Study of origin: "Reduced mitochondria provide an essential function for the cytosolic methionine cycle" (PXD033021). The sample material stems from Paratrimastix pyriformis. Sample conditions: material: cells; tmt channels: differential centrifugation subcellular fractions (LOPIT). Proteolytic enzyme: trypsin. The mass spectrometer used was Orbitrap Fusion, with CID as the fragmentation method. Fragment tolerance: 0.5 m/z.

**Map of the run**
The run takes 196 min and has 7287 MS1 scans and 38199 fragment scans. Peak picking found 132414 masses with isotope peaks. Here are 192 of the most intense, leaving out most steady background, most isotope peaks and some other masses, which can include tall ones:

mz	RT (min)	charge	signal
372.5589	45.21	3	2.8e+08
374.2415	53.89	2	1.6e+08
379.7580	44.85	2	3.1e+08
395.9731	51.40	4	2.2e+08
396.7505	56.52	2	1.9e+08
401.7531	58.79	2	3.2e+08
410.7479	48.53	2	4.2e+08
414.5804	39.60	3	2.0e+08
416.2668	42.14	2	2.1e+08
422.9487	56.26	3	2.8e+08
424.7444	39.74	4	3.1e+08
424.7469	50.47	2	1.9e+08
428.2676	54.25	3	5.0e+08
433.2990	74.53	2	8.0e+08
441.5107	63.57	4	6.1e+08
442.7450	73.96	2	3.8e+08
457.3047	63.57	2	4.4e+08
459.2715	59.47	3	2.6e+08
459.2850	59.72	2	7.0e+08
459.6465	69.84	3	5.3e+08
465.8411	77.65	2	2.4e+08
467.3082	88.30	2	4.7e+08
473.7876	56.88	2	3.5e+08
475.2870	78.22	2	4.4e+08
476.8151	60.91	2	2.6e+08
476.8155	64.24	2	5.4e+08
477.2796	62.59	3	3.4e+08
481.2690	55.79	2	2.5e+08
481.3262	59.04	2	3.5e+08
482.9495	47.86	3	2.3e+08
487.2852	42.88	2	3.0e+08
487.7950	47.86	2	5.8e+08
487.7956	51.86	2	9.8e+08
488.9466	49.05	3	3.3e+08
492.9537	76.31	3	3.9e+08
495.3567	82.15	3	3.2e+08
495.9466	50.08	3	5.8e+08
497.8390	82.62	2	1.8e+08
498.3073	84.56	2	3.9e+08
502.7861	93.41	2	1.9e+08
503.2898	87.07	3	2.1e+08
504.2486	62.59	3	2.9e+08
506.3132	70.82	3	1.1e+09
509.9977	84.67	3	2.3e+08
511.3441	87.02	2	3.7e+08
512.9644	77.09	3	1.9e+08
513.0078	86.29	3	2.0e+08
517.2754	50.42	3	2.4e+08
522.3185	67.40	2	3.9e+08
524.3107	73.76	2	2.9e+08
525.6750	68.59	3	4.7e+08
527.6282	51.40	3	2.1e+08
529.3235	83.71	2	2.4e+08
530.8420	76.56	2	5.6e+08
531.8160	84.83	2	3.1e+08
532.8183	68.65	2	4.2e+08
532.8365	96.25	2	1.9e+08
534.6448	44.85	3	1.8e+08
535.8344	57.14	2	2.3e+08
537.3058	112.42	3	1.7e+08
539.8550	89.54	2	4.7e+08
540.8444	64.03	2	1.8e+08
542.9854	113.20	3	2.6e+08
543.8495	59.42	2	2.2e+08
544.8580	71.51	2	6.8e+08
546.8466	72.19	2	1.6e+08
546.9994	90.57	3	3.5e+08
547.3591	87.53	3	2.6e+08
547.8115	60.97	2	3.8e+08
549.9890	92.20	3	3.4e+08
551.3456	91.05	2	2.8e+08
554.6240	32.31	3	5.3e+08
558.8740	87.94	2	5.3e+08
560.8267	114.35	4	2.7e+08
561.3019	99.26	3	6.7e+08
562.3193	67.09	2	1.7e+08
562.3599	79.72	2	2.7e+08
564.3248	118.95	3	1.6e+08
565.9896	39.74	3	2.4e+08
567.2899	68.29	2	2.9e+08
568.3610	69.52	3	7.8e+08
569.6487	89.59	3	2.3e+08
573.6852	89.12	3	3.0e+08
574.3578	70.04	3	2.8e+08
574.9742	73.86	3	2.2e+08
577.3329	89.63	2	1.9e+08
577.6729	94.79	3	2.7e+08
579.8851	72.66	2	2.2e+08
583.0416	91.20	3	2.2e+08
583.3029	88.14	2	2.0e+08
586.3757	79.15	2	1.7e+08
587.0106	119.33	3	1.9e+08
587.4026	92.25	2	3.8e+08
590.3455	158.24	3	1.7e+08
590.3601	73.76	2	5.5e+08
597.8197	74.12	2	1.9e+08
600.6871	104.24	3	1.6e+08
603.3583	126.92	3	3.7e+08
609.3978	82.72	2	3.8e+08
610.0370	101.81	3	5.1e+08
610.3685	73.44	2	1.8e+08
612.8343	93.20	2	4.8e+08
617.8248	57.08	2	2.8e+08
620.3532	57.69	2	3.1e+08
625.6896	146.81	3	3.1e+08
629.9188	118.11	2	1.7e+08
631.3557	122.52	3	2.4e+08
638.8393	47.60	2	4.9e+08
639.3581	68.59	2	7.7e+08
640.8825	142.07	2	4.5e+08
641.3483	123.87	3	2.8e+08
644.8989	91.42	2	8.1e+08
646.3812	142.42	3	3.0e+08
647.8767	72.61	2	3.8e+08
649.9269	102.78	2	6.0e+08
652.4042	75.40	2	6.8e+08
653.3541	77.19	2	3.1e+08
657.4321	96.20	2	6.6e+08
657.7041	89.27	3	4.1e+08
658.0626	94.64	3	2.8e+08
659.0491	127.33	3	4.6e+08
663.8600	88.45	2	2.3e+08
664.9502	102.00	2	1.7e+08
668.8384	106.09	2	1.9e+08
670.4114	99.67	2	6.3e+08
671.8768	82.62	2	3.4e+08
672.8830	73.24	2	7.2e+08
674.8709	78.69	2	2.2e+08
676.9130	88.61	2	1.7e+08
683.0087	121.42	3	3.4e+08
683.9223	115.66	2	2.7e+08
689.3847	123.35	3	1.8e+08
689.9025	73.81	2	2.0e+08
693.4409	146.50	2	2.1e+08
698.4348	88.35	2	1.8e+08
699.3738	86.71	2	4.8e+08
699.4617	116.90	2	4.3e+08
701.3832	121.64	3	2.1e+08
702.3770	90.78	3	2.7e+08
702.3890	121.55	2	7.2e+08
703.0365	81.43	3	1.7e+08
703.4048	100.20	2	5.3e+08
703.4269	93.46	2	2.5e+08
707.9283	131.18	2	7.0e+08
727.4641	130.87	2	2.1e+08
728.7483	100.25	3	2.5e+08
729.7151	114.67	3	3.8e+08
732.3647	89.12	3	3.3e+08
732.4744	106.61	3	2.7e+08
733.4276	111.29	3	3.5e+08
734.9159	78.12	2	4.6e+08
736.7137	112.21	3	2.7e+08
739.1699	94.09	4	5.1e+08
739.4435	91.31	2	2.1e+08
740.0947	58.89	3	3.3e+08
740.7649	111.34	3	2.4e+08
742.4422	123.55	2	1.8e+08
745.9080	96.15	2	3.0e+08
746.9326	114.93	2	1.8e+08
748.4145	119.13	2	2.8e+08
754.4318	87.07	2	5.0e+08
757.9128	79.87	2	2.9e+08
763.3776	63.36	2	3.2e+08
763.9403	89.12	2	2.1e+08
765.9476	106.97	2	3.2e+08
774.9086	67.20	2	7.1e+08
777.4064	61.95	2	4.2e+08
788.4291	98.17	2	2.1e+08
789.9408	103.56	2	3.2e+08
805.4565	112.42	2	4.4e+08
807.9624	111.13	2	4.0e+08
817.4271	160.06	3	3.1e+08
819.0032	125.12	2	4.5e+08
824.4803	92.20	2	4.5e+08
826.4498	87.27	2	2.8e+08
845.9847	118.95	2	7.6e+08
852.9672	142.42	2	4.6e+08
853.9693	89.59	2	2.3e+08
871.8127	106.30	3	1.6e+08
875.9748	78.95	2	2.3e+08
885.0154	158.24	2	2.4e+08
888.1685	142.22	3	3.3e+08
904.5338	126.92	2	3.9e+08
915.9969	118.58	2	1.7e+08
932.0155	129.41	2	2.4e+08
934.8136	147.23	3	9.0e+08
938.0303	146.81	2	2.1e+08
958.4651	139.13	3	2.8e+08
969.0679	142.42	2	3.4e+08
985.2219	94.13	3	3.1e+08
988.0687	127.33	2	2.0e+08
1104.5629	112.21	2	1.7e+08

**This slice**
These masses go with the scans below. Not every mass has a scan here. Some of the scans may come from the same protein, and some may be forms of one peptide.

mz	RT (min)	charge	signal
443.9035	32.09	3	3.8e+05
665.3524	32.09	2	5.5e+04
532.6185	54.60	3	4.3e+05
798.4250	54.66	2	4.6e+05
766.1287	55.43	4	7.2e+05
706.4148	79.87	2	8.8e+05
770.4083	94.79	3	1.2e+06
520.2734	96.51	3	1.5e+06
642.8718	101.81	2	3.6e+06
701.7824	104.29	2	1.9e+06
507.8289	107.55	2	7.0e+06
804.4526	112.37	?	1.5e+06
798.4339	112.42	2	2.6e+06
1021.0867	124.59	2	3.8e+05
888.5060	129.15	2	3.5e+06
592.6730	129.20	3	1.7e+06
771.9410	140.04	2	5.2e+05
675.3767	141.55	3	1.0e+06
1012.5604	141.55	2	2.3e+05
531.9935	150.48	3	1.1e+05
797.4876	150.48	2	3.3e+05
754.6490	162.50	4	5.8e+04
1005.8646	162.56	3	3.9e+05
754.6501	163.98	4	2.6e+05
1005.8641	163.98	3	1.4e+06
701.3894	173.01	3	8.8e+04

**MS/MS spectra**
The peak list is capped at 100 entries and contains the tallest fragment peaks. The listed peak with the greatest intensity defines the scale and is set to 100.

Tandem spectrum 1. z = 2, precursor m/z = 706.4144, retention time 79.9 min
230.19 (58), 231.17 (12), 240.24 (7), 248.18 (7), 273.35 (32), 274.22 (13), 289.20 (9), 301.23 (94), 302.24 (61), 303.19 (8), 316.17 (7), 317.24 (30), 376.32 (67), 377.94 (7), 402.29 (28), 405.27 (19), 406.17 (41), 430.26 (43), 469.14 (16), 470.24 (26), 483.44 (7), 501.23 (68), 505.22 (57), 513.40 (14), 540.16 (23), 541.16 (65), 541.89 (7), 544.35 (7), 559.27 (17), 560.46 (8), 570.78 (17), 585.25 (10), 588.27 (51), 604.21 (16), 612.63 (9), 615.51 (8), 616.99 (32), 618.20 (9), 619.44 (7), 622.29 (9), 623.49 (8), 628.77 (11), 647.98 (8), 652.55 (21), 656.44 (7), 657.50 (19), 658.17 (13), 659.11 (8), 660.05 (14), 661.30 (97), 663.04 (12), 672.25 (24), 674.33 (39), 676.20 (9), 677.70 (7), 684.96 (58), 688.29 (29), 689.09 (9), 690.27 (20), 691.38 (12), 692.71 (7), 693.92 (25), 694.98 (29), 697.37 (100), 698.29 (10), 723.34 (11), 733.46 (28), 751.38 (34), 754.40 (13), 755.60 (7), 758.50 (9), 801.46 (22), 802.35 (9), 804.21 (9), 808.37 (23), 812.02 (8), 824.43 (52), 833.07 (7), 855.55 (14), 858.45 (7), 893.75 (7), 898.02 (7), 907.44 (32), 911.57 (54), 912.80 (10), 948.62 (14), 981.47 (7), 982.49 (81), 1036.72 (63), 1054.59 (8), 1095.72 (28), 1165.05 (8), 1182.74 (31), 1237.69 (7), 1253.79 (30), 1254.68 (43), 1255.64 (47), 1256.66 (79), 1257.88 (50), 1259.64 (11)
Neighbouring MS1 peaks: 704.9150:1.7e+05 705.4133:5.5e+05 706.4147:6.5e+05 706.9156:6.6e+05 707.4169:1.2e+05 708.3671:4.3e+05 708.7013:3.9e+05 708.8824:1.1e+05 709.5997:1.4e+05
Candidate peptides:
#1 (tmt)-SLASYGVEK(tmt): 0.99
From: Transmembrane protein (PAPYR_4531, A0ABQ8UP43)
Marked peaks:
y1: 376.32
y2: 505.22
y3: 604.21
y4: 661.30
y5: 824.43
y6: 911.57
y7: 982.49
y8: 1095.72
b1: 317.24
b2: 430.26
b3: 501.23
b4: 588.27
b5: 751.38
b6: 808.37
b7: 907.44
b5-H2O: 733.46
a1: 289.20
a2: 402.29
a5: 723.34
prec-H2O^2+: 697.37

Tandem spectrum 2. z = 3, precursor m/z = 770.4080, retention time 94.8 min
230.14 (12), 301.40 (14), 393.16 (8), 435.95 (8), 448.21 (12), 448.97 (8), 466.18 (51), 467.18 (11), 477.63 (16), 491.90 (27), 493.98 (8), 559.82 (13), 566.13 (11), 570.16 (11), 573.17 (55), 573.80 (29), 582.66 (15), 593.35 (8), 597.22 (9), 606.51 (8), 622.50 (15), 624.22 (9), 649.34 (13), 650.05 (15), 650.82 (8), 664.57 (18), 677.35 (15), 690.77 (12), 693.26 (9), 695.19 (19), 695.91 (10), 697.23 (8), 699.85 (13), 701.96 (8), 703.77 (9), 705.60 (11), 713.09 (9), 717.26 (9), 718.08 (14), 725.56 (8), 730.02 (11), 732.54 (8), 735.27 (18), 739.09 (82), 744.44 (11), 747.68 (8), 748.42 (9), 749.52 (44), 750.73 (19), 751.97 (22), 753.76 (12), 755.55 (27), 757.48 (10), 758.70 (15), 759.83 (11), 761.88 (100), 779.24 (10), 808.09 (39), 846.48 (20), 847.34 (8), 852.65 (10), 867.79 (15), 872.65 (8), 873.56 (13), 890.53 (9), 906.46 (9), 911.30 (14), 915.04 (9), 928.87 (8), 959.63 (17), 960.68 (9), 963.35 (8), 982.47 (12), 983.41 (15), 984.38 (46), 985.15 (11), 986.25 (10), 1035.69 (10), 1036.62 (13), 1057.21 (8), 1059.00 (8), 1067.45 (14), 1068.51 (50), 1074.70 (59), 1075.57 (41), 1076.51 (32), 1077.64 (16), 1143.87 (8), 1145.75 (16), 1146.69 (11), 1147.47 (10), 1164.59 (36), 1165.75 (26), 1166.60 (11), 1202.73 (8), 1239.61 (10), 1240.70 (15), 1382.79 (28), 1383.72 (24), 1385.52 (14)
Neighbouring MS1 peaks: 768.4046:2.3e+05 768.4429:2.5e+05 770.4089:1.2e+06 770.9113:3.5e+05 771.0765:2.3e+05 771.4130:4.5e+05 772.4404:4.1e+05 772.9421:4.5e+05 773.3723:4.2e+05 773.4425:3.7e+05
Candidate peptides:
#1 (tmt)-RQQGLGLYPGVTDEIYDR: 0.95
From: Histidine-type phosphatase (PAPYR_704, A0ABQ8UYQ0)
Marked peaks:
y4: 566.13
y5: 695.19
y7: 911.30
y9: 1067.45
y10: 1164.59
y11^2+: 664.57
y13^2+: 749.52
b7: 982.47
b7^2+: 491.90
b8: 1145.75
b8^2+: 573.17
b11^2+: 699.85
b13^2+: 808.09
b14^2+: 872.65
b15^2+: 928.87
b17^2+: 1068.51
y5-H2O: 677.35
b17-H2O^2+: 1059.00
b8 isotope: 1146.69
y10 isotope: 1165.75

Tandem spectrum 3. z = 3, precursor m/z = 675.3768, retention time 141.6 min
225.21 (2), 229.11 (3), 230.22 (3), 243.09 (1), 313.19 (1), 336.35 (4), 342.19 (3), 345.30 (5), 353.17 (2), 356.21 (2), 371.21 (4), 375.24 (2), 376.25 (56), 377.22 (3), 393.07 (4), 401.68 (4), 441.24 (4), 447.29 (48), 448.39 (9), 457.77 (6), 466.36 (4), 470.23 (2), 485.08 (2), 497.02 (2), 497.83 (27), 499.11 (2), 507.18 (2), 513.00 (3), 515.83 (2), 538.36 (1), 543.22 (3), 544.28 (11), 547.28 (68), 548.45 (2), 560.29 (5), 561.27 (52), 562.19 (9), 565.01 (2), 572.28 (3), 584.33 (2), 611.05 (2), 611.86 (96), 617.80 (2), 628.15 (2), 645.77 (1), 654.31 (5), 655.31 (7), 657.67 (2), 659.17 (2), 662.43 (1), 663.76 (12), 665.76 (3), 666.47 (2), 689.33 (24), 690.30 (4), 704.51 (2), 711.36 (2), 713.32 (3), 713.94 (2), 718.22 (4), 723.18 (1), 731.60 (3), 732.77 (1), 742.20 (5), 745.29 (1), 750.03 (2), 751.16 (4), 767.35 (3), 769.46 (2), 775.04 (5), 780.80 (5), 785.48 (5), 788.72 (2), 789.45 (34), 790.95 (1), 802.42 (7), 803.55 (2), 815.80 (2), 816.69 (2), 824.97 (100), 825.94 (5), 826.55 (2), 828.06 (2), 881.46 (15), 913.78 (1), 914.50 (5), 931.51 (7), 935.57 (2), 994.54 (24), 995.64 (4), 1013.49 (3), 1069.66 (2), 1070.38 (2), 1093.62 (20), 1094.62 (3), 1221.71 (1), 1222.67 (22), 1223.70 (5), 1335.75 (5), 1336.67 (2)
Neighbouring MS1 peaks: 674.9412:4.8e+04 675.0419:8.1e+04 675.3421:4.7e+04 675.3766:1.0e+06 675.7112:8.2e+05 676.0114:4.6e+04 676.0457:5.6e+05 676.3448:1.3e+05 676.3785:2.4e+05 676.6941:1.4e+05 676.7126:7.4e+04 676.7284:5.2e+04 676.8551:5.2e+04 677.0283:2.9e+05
Candidate peptides:
#1 (tmt)-LDMEYLVELQNAK(tmt): 0.99
From: Rhodopsin-like GPCR transmembrane domain (PAPYR_390, A0ABQ8UXF2)
Marked peaks:
y1: 376.25
y2: 447.29
y4: 689.33
y5: 802.42
y6: 931.51
y6^2+: 466.36
y7^2+: 515.83
b5: 881.46
b6: 994.54
b6^2+: 497.83
b7: 1093.62
b7^2+: 547.28
b8: 1222.67
b8^2+: 611.86
b9: 1335.75
b11^2+: 789.45
b12^2+: 824.97
y3-NH3: 544.28
y5-NH3: 785.48
y3 or a3: 561.27
y1 isotope: 377.22
y2 isotope: 448.39
y4 isotope: 690.30
y5 isotope: 803.55
b6 isotope: 995.64
b7 isotope: 1094.62
b8 isotope: 1223.70
b9 isotope: 1336.67

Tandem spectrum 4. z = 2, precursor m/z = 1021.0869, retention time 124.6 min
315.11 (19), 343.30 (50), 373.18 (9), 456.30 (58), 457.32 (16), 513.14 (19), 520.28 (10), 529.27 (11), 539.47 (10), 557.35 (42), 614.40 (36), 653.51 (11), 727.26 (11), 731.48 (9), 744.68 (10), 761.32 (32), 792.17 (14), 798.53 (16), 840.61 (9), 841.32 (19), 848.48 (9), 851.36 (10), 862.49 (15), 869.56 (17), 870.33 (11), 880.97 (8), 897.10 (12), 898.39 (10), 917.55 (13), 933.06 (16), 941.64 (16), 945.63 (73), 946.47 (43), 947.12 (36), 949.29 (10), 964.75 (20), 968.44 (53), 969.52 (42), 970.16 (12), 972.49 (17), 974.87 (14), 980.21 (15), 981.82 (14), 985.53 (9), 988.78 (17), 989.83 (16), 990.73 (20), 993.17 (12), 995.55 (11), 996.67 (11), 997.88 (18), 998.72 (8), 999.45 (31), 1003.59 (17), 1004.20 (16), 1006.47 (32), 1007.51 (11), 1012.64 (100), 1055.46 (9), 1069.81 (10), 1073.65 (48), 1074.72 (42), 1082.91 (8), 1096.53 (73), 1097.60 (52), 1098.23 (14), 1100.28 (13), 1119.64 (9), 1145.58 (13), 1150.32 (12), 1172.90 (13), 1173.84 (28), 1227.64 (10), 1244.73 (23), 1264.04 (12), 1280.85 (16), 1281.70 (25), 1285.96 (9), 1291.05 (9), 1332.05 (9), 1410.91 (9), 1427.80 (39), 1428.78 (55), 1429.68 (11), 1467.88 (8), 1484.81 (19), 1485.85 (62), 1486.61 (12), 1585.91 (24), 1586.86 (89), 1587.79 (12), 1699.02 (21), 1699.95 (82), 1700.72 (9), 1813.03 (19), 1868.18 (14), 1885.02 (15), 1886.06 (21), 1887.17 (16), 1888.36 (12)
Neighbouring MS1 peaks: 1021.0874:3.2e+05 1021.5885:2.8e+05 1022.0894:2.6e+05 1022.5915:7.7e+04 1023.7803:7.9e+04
Candidate peptides:
#1 (tmt)-LLTGPSAVQPSPFQLTR: 0.99
From: C2 domain-containing protein (PAPYR_905, A0ABQ8UT28)
Marked peaks:
y6: 761.32
y7: 848.48
y8: 945.63
y9: 1073.65
y13: 1427.80
y14: 1484.81
y15: 1585.91
y16: 1699.02
b1: 343.30
b2: 456.30
b3: 557.35
b4: 614.40
b6: 798.53
b7: 869.56
b8: 968.44
b9: 1096.53
b11: 1280.85
b3-H2O: 539.47
b7-H2O: 851.36
a1: 315.11
a3: 529.27
b2 isotope: 457.32
y8 isotope: 946.47
b8 isotope: 969.52
b9 isotope: 1097.60

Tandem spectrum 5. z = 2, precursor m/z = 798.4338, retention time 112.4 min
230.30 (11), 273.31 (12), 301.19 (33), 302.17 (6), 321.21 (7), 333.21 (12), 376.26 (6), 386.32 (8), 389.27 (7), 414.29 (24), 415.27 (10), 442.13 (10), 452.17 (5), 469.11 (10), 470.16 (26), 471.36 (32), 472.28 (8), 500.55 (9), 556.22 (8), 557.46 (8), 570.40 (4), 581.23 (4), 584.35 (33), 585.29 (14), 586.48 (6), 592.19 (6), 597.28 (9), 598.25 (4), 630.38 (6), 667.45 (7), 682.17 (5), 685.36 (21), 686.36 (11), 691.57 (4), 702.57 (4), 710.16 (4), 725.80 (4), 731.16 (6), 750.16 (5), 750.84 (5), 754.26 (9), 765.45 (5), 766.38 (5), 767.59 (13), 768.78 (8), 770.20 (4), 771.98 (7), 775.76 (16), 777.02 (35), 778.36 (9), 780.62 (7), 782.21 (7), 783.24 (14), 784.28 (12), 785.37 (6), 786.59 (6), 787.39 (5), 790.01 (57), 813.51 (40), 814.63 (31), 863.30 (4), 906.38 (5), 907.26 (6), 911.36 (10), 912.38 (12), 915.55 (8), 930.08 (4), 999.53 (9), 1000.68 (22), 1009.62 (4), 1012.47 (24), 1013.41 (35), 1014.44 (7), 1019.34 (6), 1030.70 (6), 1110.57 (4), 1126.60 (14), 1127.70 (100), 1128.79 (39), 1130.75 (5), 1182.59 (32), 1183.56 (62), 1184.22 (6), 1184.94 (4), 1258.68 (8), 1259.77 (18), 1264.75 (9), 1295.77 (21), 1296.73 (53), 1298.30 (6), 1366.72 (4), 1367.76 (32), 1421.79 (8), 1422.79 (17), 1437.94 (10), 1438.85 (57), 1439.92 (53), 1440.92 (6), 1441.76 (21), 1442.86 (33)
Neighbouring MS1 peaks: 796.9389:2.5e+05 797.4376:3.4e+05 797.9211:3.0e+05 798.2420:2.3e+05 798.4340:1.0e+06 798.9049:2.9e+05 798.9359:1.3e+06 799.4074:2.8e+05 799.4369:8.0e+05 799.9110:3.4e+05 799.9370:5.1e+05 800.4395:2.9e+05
Candidate peptides:
#1 (tmt)-ALGLTQWQMYR: 0.99
From: DUF214 family protein (PAPYR_256, A0ABQ8UV89)
Marked peaks:
y3: 469.11
y4: 597.28
y5: 783.24
y6: 911.36
y7: 1012.47
y9: 1182.59
y10: 1295.77
b1: 301.19
b2: 414.29
b3: 471.36
b4: 584.35
b5: 685.36
b6: 813.51
b7: 999.53
b8: 1127.70
b9: 1258.68
b10: 1421.79
y2-NH3: 321.21
y3-NH3: 452.17
y5-NH3: 766.38
b5-H2O: 667.45
b8-NH3: 1110.57
a1: 273.31
a2: 386.32
b3 isotope: 472.28
b4 isotope: 585.29
y4 isotope: 598.25
b5 isotope: 686.36
b8 isotope: 1128.79

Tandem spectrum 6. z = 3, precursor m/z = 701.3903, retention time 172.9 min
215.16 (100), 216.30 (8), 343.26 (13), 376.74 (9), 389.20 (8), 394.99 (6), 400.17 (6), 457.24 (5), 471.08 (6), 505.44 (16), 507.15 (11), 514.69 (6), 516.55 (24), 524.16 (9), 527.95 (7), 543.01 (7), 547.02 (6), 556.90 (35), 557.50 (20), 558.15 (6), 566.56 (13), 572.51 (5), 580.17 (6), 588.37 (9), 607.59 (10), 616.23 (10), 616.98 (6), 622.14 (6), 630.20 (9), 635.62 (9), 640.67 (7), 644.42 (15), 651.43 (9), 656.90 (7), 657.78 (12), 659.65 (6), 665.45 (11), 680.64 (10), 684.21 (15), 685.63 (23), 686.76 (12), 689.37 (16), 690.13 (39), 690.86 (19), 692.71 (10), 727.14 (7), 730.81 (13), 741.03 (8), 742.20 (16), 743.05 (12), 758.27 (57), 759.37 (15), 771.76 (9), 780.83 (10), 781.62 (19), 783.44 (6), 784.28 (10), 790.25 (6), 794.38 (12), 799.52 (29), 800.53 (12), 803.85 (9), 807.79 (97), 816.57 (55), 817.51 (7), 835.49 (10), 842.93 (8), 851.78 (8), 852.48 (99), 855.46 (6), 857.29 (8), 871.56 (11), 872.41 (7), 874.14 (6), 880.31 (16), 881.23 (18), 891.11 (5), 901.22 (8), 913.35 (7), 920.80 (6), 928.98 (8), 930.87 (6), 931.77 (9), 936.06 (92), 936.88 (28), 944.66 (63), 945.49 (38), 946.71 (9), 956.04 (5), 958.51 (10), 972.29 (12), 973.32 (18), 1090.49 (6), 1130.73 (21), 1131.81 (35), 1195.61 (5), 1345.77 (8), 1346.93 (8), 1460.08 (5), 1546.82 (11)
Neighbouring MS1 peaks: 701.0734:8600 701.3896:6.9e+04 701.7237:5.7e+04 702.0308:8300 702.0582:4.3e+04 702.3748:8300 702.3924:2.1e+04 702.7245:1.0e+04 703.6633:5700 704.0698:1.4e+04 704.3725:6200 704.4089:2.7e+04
Candidate peptides:
#1 (tmt)-IPFVLMTVTNNTAAGQPV: 0.90
From: Tryptophanase (PAPYR_1484, A0ABQ8UYJ3)
Marked peaks:
y2: 215.16
y4: 400.17
y5: 471.08
y10: 972.29
b5: 799.52
b8: 1130.73
b10: 1345.77
b11^2+: 730.81
b12^2+: 780.83
b13^2+: 816.57
b16^2+: 944.66
b9-H2O^2+: 607.59
b13-H2O^2+: 807.79
b14-H2O^2+: 842.93
y3 or b1: 343.26
y9 or b15-H2O^2+: 871.56
b5 isotope: 800.53
b10 isotope: 1346.93

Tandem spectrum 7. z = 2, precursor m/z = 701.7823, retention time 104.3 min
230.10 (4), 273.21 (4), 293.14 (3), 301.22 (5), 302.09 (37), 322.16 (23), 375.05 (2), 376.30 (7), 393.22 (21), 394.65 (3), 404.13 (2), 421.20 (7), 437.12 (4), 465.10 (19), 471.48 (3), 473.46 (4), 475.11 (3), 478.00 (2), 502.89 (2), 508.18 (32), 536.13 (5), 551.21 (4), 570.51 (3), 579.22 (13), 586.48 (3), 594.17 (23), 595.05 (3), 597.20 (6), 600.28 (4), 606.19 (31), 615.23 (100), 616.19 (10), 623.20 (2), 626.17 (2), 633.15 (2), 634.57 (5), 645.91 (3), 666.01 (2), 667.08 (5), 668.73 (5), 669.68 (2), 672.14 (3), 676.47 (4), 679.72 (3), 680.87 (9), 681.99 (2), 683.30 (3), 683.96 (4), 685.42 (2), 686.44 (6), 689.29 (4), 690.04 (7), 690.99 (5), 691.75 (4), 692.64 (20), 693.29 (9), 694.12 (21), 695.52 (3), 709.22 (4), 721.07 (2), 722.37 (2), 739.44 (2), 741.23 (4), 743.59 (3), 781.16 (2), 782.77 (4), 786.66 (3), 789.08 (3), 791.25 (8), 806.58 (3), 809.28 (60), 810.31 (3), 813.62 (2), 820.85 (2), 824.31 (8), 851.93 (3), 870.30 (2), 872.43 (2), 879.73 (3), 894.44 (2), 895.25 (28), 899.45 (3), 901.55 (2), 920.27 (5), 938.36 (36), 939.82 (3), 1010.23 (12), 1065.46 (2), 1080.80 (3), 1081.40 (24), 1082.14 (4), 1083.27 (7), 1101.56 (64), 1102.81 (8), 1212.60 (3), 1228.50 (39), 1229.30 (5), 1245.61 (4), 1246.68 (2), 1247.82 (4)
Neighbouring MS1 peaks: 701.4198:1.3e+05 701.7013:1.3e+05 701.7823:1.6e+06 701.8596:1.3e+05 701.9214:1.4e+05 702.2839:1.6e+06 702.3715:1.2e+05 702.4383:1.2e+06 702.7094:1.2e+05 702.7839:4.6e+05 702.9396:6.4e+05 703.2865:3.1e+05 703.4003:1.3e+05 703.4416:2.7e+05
Candidate peptides:
#1 (ac)-MQYEDDADAFR: 0.99
From: DUF214 family protein (PAPYR_256, A0ABQ8UV89)
Marked peaks:
y2: 322.16
y3: 393.22
y4: 508.18
y5: 579.22
y6: 694.12
y7: 809.28
y8: 938.36
y9: 1101.56
y10^2+: 615.23
b2: 302.09
b3: 465.10
b4: 594.17
b5: 709.22
b6: 824.31
b7: 895.25
b8: 1010.23
b9: 1081.40
b10: 1228.50
y7-H2O: 791.25
y10-H2O^2+: 606.19
a3: 437.12
prec-H2O^2+: 692.64
b4 isotope: 595.05
y7 isotope: 810.31

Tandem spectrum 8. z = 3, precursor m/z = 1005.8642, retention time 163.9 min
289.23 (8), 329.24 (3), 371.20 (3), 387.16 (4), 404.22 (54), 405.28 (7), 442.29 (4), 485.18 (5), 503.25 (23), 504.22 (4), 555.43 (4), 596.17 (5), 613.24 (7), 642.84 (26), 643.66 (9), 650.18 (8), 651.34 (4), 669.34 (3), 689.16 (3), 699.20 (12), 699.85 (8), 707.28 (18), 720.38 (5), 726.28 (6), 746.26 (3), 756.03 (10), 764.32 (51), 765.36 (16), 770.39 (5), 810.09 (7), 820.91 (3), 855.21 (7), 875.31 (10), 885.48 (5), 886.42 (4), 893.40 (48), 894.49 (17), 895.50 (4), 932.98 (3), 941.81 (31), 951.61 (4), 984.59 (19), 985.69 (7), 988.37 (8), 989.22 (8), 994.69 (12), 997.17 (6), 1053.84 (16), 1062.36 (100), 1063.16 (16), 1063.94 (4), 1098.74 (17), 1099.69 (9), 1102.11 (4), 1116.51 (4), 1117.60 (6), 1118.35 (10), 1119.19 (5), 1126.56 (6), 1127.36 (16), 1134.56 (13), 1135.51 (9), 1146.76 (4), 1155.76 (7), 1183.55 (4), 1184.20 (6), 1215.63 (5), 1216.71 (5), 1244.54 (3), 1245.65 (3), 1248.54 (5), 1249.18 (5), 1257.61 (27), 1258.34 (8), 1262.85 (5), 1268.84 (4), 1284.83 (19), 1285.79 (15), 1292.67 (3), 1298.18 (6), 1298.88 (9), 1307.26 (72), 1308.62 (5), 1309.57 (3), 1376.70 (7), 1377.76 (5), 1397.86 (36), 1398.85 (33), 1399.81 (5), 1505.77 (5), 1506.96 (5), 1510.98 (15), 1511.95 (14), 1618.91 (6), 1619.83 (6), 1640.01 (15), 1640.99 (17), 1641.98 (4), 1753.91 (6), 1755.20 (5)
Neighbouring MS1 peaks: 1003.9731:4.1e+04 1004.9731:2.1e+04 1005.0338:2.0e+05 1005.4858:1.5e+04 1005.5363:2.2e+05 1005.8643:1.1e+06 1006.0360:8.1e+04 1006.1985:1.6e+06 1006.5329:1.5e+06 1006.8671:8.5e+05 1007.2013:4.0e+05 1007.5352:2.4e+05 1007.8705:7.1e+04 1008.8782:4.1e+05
Candidate peptides:
#1 (tmt)-VLLNTDVNWILENQQIEGGFVN(deam)GGR: 0.95
From: Tryptophanase (PAPYR_1484, A0ABQ8UYJ3)
Marked peaks:
y3: 289.23
y4: 404.22
y5: 503.25
y6: 650.18
y7: 707.28
y8: 764.32
y9: 893.40
y11: 1134.56
y13: 1376.70
y14: 1505.77
y15: 1618.91
y15^2+: 810.09
b1: 329.24
b2: 442.29
b3: 555.43
b4: 669.34
b5: 770.39
b6: 885.48
b7: 984.59
b8: 1098.74
b9: 1284.83
b10: 1397.86
b11: 1510.98
b11^2+: 756.03
b12: 1640.01
b13: 1753.91
b14^2+: 941.81
b16^2+: 1062.36
b20^2+: 1257.61
y4-NH3: 387.16
y9-H2O: 875.31
y11-H2O: 1116.51
y4 isotope: 405.28
y5 isotope: 504.22
y6 isotope: 651.34
y8 isotope: 765.36
y9 isotope: 894.49
b7 isotope: 985.69
b8 isotope: 1099.69
y11 isotope: 1135.51
b9 isotope: 1285.79
y13 isotope: 1377.76
b10 isotope: 1398.85
y14 isotope: 1506.96
b11 isotope: 1511.95
y15 isotope: 1619.83
b12 isotope: 1640.99

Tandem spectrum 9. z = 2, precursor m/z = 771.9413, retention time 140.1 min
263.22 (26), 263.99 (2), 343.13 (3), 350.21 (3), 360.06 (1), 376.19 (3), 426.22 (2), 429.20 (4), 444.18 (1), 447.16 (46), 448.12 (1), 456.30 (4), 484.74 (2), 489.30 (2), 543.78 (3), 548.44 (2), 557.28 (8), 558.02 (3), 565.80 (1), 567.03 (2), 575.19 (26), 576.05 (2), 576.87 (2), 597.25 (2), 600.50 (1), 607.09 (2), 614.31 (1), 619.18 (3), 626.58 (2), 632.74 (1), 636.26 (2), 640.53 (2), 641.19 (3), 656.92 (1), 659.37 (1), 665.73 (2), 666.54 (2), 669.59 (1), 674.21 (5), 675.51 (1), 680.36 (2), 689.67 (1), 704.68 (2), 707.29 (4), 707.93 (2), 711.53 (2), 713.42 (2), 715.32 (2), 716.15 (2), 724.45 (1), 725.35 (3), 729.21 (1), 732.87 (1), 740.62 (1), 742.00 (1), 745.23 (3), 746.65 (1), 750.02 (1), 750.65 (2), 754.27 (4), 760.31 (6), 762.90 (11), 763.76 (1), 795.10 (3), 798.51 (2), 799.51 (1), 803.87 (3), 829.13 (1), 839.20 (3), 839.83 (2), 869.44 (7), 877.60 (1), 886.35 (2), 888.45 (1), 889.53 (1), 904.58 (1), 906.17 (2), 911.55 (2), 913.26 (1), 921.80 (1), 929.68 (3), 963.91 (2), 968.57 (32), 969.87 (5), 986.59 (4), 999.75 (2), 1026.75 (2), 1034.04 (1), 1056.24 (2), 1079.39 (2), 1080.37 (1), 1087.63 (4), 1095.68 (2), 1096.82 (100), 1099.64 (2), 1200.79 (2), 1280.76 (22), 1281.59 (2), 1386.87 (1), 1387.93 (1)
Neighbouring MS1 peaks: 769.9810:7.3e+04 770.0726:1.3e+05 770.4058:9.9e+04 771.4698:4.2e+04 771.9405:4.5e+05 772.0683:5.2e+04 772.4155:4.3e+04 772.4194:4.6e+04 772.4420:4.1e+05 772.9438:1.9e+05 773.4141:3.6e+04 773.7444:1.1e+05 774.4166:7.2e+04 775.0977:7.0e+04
Compared with scan 4, this peptide measures about 498.29 Da lighter. Recurring here: scan 4's b1, b2, b7, b8, b9 and b11. Shifted by that mass: that scan's y6 to 263.22 (y2 here), y7 to 350.21 (y3 here), y8 to 447.16 (y4 here), y9 to 575.19 (y5 here), y14 to 986.59 (y10 here).
Candidate peptides:
#1 (tmt)-LLTGPSAVQPSPF: 0.99
From: C2 domain-containing protein (PAPYR_905, A0ABQ8UT28)
Marked peaks:
y2: 263.22
y3: 350.21
y4: 447.16
y5: 575.19
y6: 674.21
y7: 745.23
y10: 986.59
y11: 1087.63
y12: 1200.79
b1: 343.13
b2: 456.30
b7: 869.44
b8: 968.57
b9: 1096.82
b11: 1280.76
y4-H2O: 429.20
y9-H2O: 911.55
prec-H2O^2+: 762.90
y4 isotope: 448.12
y5 isotope: 576.05
b11 isotope: 1281.59

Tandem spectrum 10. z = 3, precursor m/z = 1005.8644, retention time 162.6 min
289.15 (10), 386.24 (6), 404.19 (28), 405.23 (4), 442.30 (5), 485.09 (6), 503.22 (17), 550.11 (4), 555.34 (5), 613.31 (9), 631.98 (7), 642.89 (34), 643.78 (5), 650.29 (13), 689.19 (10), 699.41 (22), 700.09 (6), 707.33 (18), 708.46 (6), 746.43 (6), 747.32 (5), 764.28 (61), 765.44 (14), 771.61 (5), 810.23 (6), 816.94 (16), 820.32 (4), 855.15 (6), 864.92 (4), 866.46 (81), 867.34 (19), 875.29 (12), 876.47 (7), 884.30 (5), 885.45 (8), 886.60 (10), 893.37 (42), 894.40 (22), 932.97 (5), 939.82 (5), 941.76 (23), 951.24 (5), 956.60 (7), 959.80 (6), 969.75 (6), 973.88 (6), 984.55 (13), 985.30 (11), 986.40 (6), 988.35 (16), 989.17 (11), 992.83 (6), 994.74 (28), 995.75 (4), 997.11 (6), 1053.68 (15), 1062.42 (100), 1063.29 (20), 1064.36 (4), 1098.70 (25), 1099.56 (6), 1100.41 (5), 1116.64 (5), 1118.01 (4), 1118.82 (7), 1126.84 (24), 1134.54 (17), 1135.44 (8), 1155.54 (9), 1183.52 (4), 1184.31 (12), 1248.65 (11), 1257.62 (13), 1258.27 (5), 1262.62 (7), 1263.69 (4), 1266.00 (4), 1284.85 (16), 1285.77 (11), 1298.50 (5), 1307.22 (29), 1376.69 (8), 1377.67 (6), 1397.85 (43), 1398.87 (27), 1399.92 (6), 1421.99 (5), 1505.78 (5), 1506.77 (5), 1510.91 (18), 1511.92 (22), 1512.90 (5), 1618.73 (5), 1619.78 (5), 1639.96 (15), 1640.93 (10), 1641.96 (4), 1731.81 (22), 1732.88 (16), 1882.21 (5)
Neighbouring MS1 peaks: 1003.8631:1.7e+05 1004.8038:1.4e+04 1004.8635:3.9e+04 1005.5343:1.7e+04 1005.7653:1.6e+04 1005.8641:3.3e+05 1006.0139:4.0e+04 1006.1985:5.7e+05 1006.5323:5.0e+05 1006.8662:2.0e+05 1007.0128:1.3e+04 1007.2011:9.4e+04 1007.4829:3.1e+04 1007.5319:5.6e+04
The same precursor as scan 8. The peaks in common include scan 8's y6, y7, y8, y9, y11, y13, y14 and y15.
Candidate peptides:
#1 (tmt)-VLLNTDVNWILENQQIEGGFVN(deam)GGR: 0.95
From: Tryptophanase (PAPYR_1484, A0ABQ8UYJ3)
Marked peaks:
y3: 289.15
y4: 404.19
y5: 503.22
y6: 650.29
y7: 707.33
y8: 764.28
y9: 893.37
y11: 1134.54
y12: 1262.62
y12^2+: 631.98
y13: 1376.69
y14: 1505.78
y15: 1618.73
y16: 1731.81
y16^2+: 866.46
b2: 442.30
b3: 555.34
b6: 885.45
b7: 984.55
b8: 1098.70
b9: 1284.85
b9^2+: 642.89
b10: 1397.85
b10^2+: 699.41
b11: 1510.91
b12: 1639.96
b14^2+: 941.76
b16^2+: 1062.42
b17^2+: 1126.84
b18^2+: 1155.54
b20^2+: 1257.62
y8-H2O: 746.43
y9-H2O: 875.29
a7: 956.60
y13^2+ or y7-H2O: 689.19
b20-H2O^2+ or b20-NH3^2+: 1248.65
y4 isotope: 405.23
y7 isotope: 708.46
y8 isotope: 765.44
y9-H2O isotope: 876.47
y9 isotope: 894.40
b8 isotope: 1099.56
y11 isotope: 1135.44
y12 isotope: 1263.69
b9 isotope: 1285.77
y13 isotope: 1377.67
b10 isotope: 1398.87
y14 isotope: 1506.77
y15 isotope: 1619.78
b12 isotope: 1640.93
y16 isotope: 1732.88

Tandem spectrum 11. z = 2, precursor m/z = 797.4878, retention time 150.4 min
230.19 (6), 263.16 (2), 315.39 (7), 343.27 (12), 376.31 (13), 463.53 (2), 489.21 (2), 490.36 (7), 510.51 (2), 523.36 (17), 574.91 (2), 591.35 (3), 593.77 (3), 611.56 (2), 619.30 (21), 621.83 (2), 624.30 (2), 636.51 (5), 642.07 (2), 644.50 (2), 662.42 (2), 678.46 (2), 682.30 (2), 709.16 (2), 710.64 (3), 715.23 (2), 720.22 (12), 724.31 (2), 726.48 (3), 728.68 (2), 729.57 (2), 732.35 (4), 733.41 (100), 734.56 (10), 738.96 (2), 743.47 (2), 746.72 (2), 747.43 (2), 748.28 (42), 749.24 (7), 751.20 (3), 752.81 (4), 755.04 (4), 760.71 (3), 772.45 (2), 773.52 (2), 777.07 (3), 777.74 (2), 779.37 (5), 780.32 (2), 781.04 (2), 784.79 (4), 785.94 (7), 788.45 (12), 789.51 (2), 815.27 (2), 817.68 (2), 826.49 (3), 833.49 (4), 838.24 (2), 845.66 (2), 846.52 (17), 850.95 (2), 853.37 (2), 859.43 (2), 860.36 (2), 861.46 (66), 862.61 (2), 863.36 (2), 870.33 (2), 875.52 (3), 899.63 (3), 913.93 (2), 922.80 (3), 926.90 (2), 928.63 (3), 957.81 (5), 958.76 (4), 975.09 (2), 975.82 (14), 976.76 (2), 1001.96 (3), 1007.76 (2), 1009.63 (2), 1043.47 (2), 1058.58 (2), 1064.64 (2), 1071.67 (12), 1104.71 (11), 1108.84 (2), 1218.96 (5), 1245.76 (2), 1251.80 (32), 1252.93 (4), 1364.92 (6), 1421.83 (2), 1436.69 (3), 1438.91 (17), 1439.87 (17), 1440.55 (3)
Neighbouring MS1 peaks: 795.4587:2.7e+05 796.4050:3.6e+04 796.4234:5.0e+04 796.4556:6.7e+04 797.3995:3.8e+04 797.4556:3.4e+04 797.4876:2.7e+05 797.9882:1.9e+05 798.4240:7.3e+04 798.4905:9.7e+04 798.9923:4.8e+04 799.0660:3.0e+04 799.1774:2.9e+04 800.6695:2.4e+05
Candidate peptides:
#1 (tmt)-IFEELPLFK(tmt): 0.99
From: RNA helicase (PAPYR_7330, A0ABQ8UDC7)
Marked peaks:
y1: 376.31
y2: 523.36
y3: 636.51
y4: 733.41
y5: 846.52
y6: 975.82
y7: 1104.71
y8: 1251.80
b1: 343.27
b2: 490.36
b3: 619.30
b4: 748.28
b5: 861.46
b7: 1071.67
a1: 315.39
a3: 591.35
a5: 833.49
prec-H2O^2+: 788.45
y4 isotope: 734.56
b4 isotope: 749.24
b5 isotope: 862.61
y6 isotope: 976.76
y8 isotope: 1252.93

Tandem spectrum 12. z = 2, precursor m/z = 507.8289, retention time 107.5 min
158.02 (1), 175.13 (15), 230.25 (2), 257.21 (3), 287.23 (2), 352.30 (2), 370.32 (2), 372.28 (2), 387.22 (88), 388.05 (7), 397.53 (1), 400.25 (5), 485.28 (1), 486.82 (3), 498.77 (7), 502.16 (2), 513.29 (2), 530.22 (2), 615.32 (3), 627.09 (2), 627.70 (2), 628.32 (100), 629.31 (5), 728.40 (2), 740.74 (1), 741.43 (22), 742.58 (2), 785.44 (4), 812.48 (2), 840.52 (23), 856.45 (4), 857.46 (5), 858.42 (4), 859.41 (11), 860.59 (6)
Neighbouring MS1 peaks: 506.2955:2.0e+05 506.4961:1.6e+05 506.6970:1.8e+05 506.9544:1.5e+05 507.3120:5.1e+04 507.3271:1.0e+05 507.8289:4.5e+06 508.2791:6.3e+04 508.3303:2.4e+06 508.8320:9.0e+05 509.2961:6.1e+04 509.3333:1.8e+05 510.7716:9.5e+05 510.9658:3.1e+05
Candidate peptides:
#1 (tmt)-GILDLVR: 0.90
#2 (tmt)-GLIDLVR: 0.05
The I/L forms fit the peaks equally well.
From: Tryptophanase (PAPYR_1484, A0ABQ8UYJ3)
Marked peaks, taking the likeliest candidate:
y1: 175.13
y3: 387.22
y5: 615.32
b1: 287.23
b2: 400.25
b3: 513.29
b4: 628.32
b5: 741.43
b6: 840.52
y2-NH3: 257.21
a2: 372.28
a6: 812.48
prec-H2O^2+: 498.77
y3 isotope: 388.05
b4 isotope: 629.31
b5 isotope: 742.58

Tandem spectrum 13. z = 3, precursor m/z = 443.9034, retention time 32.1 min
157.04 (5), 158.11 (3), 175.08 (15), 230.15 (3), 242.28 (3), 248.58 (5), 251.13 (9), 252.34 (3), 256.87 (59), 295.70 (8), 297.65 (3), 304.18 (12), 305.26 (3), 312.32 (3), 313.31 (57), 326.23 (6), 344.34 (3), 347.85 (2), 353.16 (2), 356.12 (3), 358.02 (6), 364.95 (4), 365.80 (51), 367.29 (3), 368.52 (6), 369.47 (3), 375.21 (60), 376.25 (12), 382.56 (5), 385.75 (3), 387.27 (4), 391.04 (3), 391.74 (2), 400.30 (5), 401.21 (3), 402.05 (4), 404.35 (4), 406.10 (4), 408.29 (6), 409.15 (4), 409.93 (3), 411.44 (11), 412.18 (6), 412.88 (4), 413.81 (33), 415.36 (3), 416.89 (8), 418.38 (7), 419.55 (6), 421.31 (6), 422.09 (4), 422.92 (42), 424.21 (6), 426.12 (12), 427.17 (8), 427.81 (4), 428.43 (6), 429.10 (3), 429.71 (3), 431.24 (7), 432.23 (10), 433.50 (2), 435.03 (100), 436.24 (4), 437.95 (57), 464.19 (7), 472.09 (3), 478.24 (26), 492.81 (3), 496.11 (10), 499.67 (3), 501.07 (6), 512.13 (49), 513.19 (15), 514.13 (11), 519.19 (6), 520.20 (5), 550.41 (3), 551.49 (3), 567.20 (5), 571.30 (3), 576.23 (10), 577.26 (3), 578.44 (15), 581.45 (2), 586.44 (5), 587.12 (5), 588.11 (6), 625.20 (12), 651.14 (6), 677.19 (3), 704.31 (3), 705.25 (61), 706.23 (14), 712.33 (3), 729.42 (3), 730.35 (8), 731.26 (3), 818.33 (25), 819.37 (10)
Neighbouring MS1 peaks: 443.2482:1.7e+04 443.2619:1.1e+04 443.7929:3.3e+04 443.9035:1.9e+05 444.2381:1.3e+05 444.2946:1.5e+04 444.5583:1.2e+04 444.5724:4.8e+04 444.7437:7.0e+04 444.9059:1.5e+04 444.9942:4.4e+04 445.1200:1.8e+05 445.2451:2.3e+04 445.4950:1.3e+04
Candidate peptides:
#1 (tmt)-STTGELHAER: 0.99
From: DUF214 family protein (PAPYR_256, A0ABQ8UV89)
Marked peaks:
y1: 175.08
y3: 375.21
y4: 512.13
y5: 625.20
y5^2+: 313.31
b3: 519.19
b4: 576.23
b5: 705.25
b6: 818.33
b7^2+: 478.24
b9^2+: 578.44
y2 or y5-H2O^2+: 304.18
prec-H2O^3+: 437.95
y3 isotope: 376.25
y4 isotope: 513.19
b4 isotope: 577.26
b5 isotope: 706.23
b6 isotope: 819.37

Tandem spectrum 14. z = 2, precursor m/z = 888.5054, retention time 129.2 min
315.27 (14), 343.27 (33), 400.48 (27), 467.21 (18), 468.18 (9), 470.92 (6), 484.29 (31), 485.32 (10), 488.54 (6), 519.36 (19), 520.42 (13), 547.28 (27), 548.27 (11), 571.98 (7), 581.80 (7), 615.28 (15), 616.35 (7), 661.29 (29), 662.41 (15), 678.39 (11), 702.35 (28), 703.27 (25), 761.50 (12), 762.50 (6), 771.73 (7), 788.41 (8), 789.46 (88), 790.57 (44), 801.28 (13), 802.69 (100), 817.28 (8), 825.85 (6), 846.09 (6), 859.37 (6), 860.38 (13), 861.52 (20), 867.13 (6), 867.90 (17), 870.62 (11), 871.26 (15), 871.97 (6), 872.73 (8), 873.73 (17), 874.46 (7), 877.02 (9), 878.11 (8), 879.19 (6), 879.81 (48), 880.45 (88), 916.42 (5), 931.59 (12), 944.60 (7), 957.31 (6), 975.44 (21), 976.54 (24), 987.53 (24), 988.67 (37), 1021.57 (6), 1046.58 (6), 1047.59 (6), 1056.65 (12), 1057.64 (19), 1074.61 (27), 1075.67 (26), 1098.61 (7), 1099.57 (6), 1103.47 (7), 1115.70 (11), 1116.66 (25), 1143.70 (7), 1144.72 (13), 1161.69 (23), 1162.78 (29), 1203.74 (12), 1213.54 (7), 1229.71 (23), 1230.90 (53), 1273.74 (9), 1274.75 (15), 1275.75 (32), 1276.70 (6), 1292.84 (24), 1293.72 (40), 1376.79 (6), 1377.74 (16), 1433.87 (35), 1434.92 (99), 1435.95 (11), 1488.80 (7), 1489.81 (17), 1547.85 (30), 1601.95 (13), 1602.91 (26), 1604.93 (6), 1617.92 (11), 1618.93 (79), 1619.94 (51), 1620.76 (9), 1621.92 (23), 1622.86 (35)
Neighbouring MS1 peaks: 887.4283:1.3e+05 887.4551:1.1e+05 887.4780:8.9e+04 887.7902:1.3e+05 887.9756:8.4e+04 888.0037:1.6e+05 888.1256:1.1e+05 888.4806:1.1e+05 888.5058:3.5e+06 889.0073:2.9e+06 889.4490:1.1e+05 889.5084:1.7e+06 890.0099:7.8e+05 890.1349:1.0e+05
Candidate peptides:
#1 (tmt)-LGFNQVSVSMPVLR: 0.99
From: DUF214 family protein (PAPYR_256, A0ABQ8UV89)
Marked peaks:
y4: 484.29
y5: 615.28
y6: 702.35
y9: 987.53
y10: 1115.70
y11: 1229.71
y12: 1376.79
y13: 1433.87
b1: 343.27
b3: 547.28
b4: 661.29
b5: 789.46
b7: 975.44
b8: 1074.61
b9: 1161.69
b12: 1488.80
b13: 1601.95
y4-NH3: 467.21
y10-NH3: 1098.61
b8-H2O: 1056.65
b8-NH3: 1057.64
b9-H2O: 1143.70
b10-H2O: 1274.75
a1: 315.27
a3: 519.36
a5: 761.50
a8: 1046.58
prec-H2O^2+: 879.81
prec-NH3^2+: 880.45
y4 isotope: 485.32
b3 isotope: 548.27
y5 isotope: 616.35
b4 isotope: 662.41
b5 isotope: 790.57
y10-NH3 isotope: 1099.57

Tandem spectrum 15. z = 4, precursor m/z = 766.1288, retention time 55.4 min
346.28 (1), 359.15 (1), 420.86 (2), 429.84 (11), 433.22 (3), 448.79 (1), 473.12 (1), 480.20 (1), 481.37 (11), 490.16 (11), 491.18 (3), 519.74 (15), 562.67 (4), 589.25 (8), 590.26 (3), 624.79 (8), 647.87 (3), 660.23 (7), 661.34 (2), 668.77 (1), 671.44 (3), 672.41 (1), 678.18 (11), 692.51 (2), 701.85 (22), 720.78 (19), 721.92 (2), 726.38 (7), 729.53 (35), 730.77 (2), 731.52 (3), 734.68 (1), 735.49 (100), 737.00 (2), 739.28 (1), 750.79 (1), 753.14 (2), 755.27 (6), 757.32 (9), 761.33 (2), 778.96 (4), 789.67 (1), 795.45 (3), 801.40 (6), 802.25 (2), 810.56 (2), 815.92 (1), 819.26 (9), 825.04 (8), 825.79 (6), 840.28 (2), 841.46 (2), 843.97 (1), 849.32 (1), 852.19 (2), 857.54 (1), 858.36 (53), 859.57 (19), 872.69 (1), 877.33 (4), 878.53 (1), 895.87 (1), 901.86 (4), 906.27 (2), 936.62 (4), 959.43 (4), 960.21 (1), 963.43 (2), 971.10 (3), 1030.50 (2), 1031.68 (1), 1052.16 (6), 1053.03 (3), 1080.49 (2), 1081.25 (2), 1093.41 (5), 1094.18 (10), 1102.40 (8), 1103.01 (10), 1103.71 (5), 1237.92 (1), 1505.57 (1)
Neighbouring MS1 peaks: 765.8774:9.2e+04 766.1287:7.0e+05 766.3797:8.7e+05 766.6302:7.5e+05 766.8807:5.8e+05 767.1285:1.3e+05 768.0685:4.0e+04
Candidate peptides:
#1 (tmt)-EVRPEK(tmt)EDDEGEC(cam)ATPTAVGSGGGR: 0.99
From: Transmembrane protein (PAPYR_4531, A0ABQ8UP43)
Marked peaks:
y5: 433.22
y6: 490.16
y7: 589.25
y10: 858.36
y10^2+: 429.84
y11: 959.43
y16^2+: 753.14
y24^3+: 901.86
b12^2+: 936.62
b13^3+: 678.18
b14^2+: 1052.16
b14^3+: 701.85
b15^3+: 735.49
b18^3+: 825.04
b15-H2O^3+: 729.53
b18-H2O^3+: 819.26
b15^2+ or y20-H2O^2+: 1102.40
y6 isotope: 491.18
y7 isotope: 590.26

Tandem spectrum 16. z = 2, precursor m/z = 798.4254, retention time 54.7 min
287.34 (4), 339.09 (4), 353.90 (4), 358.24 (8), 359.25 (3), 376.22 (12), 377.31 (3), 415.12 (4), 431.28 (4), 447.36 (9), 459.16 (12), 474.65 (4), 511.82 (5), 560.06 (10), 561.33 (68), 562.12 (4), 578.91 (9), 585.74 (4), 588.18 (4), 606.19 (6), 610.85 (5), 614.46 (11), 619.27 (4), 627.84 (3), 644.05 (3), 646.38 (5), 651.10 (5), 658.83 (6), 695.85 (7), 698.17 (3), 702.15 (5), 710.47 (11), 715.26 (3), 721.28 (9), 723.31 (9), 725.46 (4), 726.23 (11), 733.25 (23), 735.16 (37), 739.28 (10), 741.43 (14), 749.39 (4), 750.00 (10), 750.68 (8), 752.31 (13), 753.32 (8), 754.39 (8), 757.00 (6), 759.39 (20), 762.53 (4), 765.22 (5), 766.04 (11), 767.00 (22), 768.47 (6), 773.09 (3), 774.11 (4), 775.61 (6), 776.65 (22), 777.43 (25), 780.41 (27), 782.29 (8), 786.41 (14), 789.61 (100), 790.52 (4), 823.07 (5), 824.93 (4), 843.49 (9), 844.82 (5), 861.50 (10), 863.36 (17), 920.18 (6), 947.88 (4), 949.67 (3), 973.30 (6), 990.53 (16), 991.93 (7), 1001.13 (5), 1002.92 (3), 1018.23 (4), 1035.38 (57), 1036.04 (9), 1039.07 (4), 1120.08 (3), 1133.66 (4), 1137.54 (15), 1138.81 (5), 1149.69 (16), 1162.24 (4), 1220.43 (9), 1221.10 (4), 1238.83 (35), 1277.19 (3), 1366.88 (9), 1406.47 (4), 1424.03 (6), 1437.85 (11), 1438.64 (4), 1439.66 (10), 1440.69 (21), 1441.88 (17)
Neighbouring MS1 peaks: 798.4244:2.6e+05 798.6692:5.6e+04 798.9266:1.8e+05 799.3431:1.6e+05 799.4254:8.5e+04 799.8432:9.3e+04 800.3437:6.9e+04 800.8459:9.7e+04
Candidate peptides:
#1 (tmt)-QTFEQGDNAK(tmt): 0.99
From: Tryptophanase (PAPYR_1484, A0ABQ8UYJ3)
Marked peaks:
y1: 376.22
y2: 447.36
y3: 561.33
y5: 733.25
y6: 861.50
y7: 990.53
y8: 1137.54
y9: 1238.83
b2: 459.16
b3: 606.19
b4: 735.16
b5: 863.36
b7: 1035.38
b8: 1149.69
b9: 1220.43
y5-H2O: 715.26
y6-H2O: 843.49
b3-H2O: 588.18
prec-H2O^2+: 789.61
y1 isotope: 377.31

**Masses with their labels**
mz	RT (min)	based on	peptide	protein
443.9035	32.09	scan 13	(tmt)-STTGELHAER	DUF214 family protein (A0ABQ8UV89)
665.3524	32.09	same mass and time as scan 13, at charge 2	(tmt)-STTGELHAER	DUF214 family protein (A0ABQ8UV89)
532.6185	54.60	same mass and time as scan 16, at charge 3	(tmt)-QTFEQGDNAK(tmt)	Tryptophanase (A0ABQ8UYJ3)
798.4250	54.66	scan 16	(tmt)-QTFEQGDNAK(tmt)	Tryptophanase (A0ABQ8UYJ3)
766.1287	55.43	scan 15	(tmt)-EVRPEK(tmt)EDDEGEC(cam)ATPTAVGSGGGR	Transmembrane protein (A0ABQ8UP43)
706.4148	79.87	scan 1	(tmt)-SLASYGVEK(tmt)	Transmembrane protein (A0ABQ8UP43)
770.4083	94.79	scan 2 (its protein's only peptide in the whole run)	(tmt)-RQQGLGLYPGVTDEIYDR	Histidine-type phosphatase (A0ABQ8UYQ0) (rests on one peptide)
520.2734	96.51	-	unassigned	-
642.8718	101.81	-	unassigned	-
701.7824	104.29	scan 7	(ac)-MQYEDDADAFR	DUF214 family protein (A0ABQ8UV89)
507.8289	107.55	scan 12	(tmt)-GILDLVR	Tryptophanase (A0ABQ8UYJ3)
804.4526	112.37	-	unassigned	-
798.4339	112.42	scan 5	(tmt)-ALGLTQWQMYR	DUF214 family protein (A0ABQ8UV89)
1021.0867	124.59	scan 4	(tmt)-LLTGPSAVQPSPFQLTR	C2 domain-containing protein (A0ABQ8UT28)
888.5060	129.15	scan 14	(tmt)-LGFNQVSVSMPVLR	DUF214 family protein (A0ABQ8UV89)
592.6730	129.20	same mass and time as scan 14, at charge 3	(tmt)-LGFNQVSVSMPVLR	DUF214 family protein (A0ABQ8UV89)
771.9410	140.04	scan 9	(tmt)-LLTGPSAVQPSPF	C2 domain-containing protein (A0ABQ8UT28)
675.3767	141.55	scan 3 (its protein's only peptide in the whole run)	(tmt)-LDMEYLVELQNAK(tmt)	Rhodopsin-like GPCR transmembrane domain (A0ABQ8UXF2) (rests on one peptide)
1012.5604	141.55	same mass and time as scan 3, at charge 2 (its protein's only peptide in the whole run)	(tmt)-LDMEYLVELQNAK(tmt)	Rhodopsin-like GPCR transmembrane domain (A0ABQ8UXF2) (rests on one peptide)
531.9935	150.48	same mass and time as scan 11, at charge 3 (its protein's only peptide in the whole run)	(tmt)-IFEELPLFK(tmt)	RNA helicase (A0ABQ8UDC7) (rests on one peptide)
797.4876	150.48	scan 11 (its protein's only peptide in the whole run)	(tmt)-IFEELPLFK(tmt)	RNA helicase (A0ABQ8UDC7) (rests on one peptide)
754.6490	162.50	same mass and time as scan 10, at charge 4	(tmt)-VLLNTDVNWILENQQIEGGFVN(deam)GGR	Tryptophanase (A0ABQ8UYJ3)
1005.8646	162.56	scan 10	(tmt)-VLLNTDVNWILENQQIEGGFVN(deam)GGR	Tryptophanase (A0ABQ8UYJ3)
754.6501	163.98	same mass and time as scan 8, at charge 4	(tmt)-VLLNTDVNWILENQQIEGGFVN(deam)GGR	Tryptophanase (A0ABQ8UYJ3)
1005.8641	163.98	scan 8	(tmt)-VLLNTDVNWILENQQIEGGFVN(deam)GGR	Tryptophanase (A0ABQ8UYJ3)
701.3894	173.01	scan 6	(tmt)-IPFVLMTVTNNTAAGQPV	Tryptophanase (A0ABQ8UYJ3)

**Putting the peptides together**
- Scans 1 and 15: 2 peptides of Transmembrane protein (PAPYR_4531, A0ABQ8UP43). These scans cover residues 216-240 and 468-476 of its 934 residues.
- Scans 4 and 9: 2 peptides of C2 domain-containing protein (PAPYR_905, A0ABQ8UT28). These scans cover residues 971-987 of its 1717 residues.
- Scans 5, 7, 13 and 14: 4 peptides of DUF214 family protein (PAPYR_256, A0ABQ8UV89). These scans cover residues 1-21, 380-393 and 1148-1158 of its 1242 residues.
- Scans 6, 8, 10, 12 and 16: 4 peptides of Tryptophanase (PAPYR_1484, A0ABQ8UYJ3). These scans cover residues 97-106, 112-136, 244-261 and 481-487 of its 558 residues.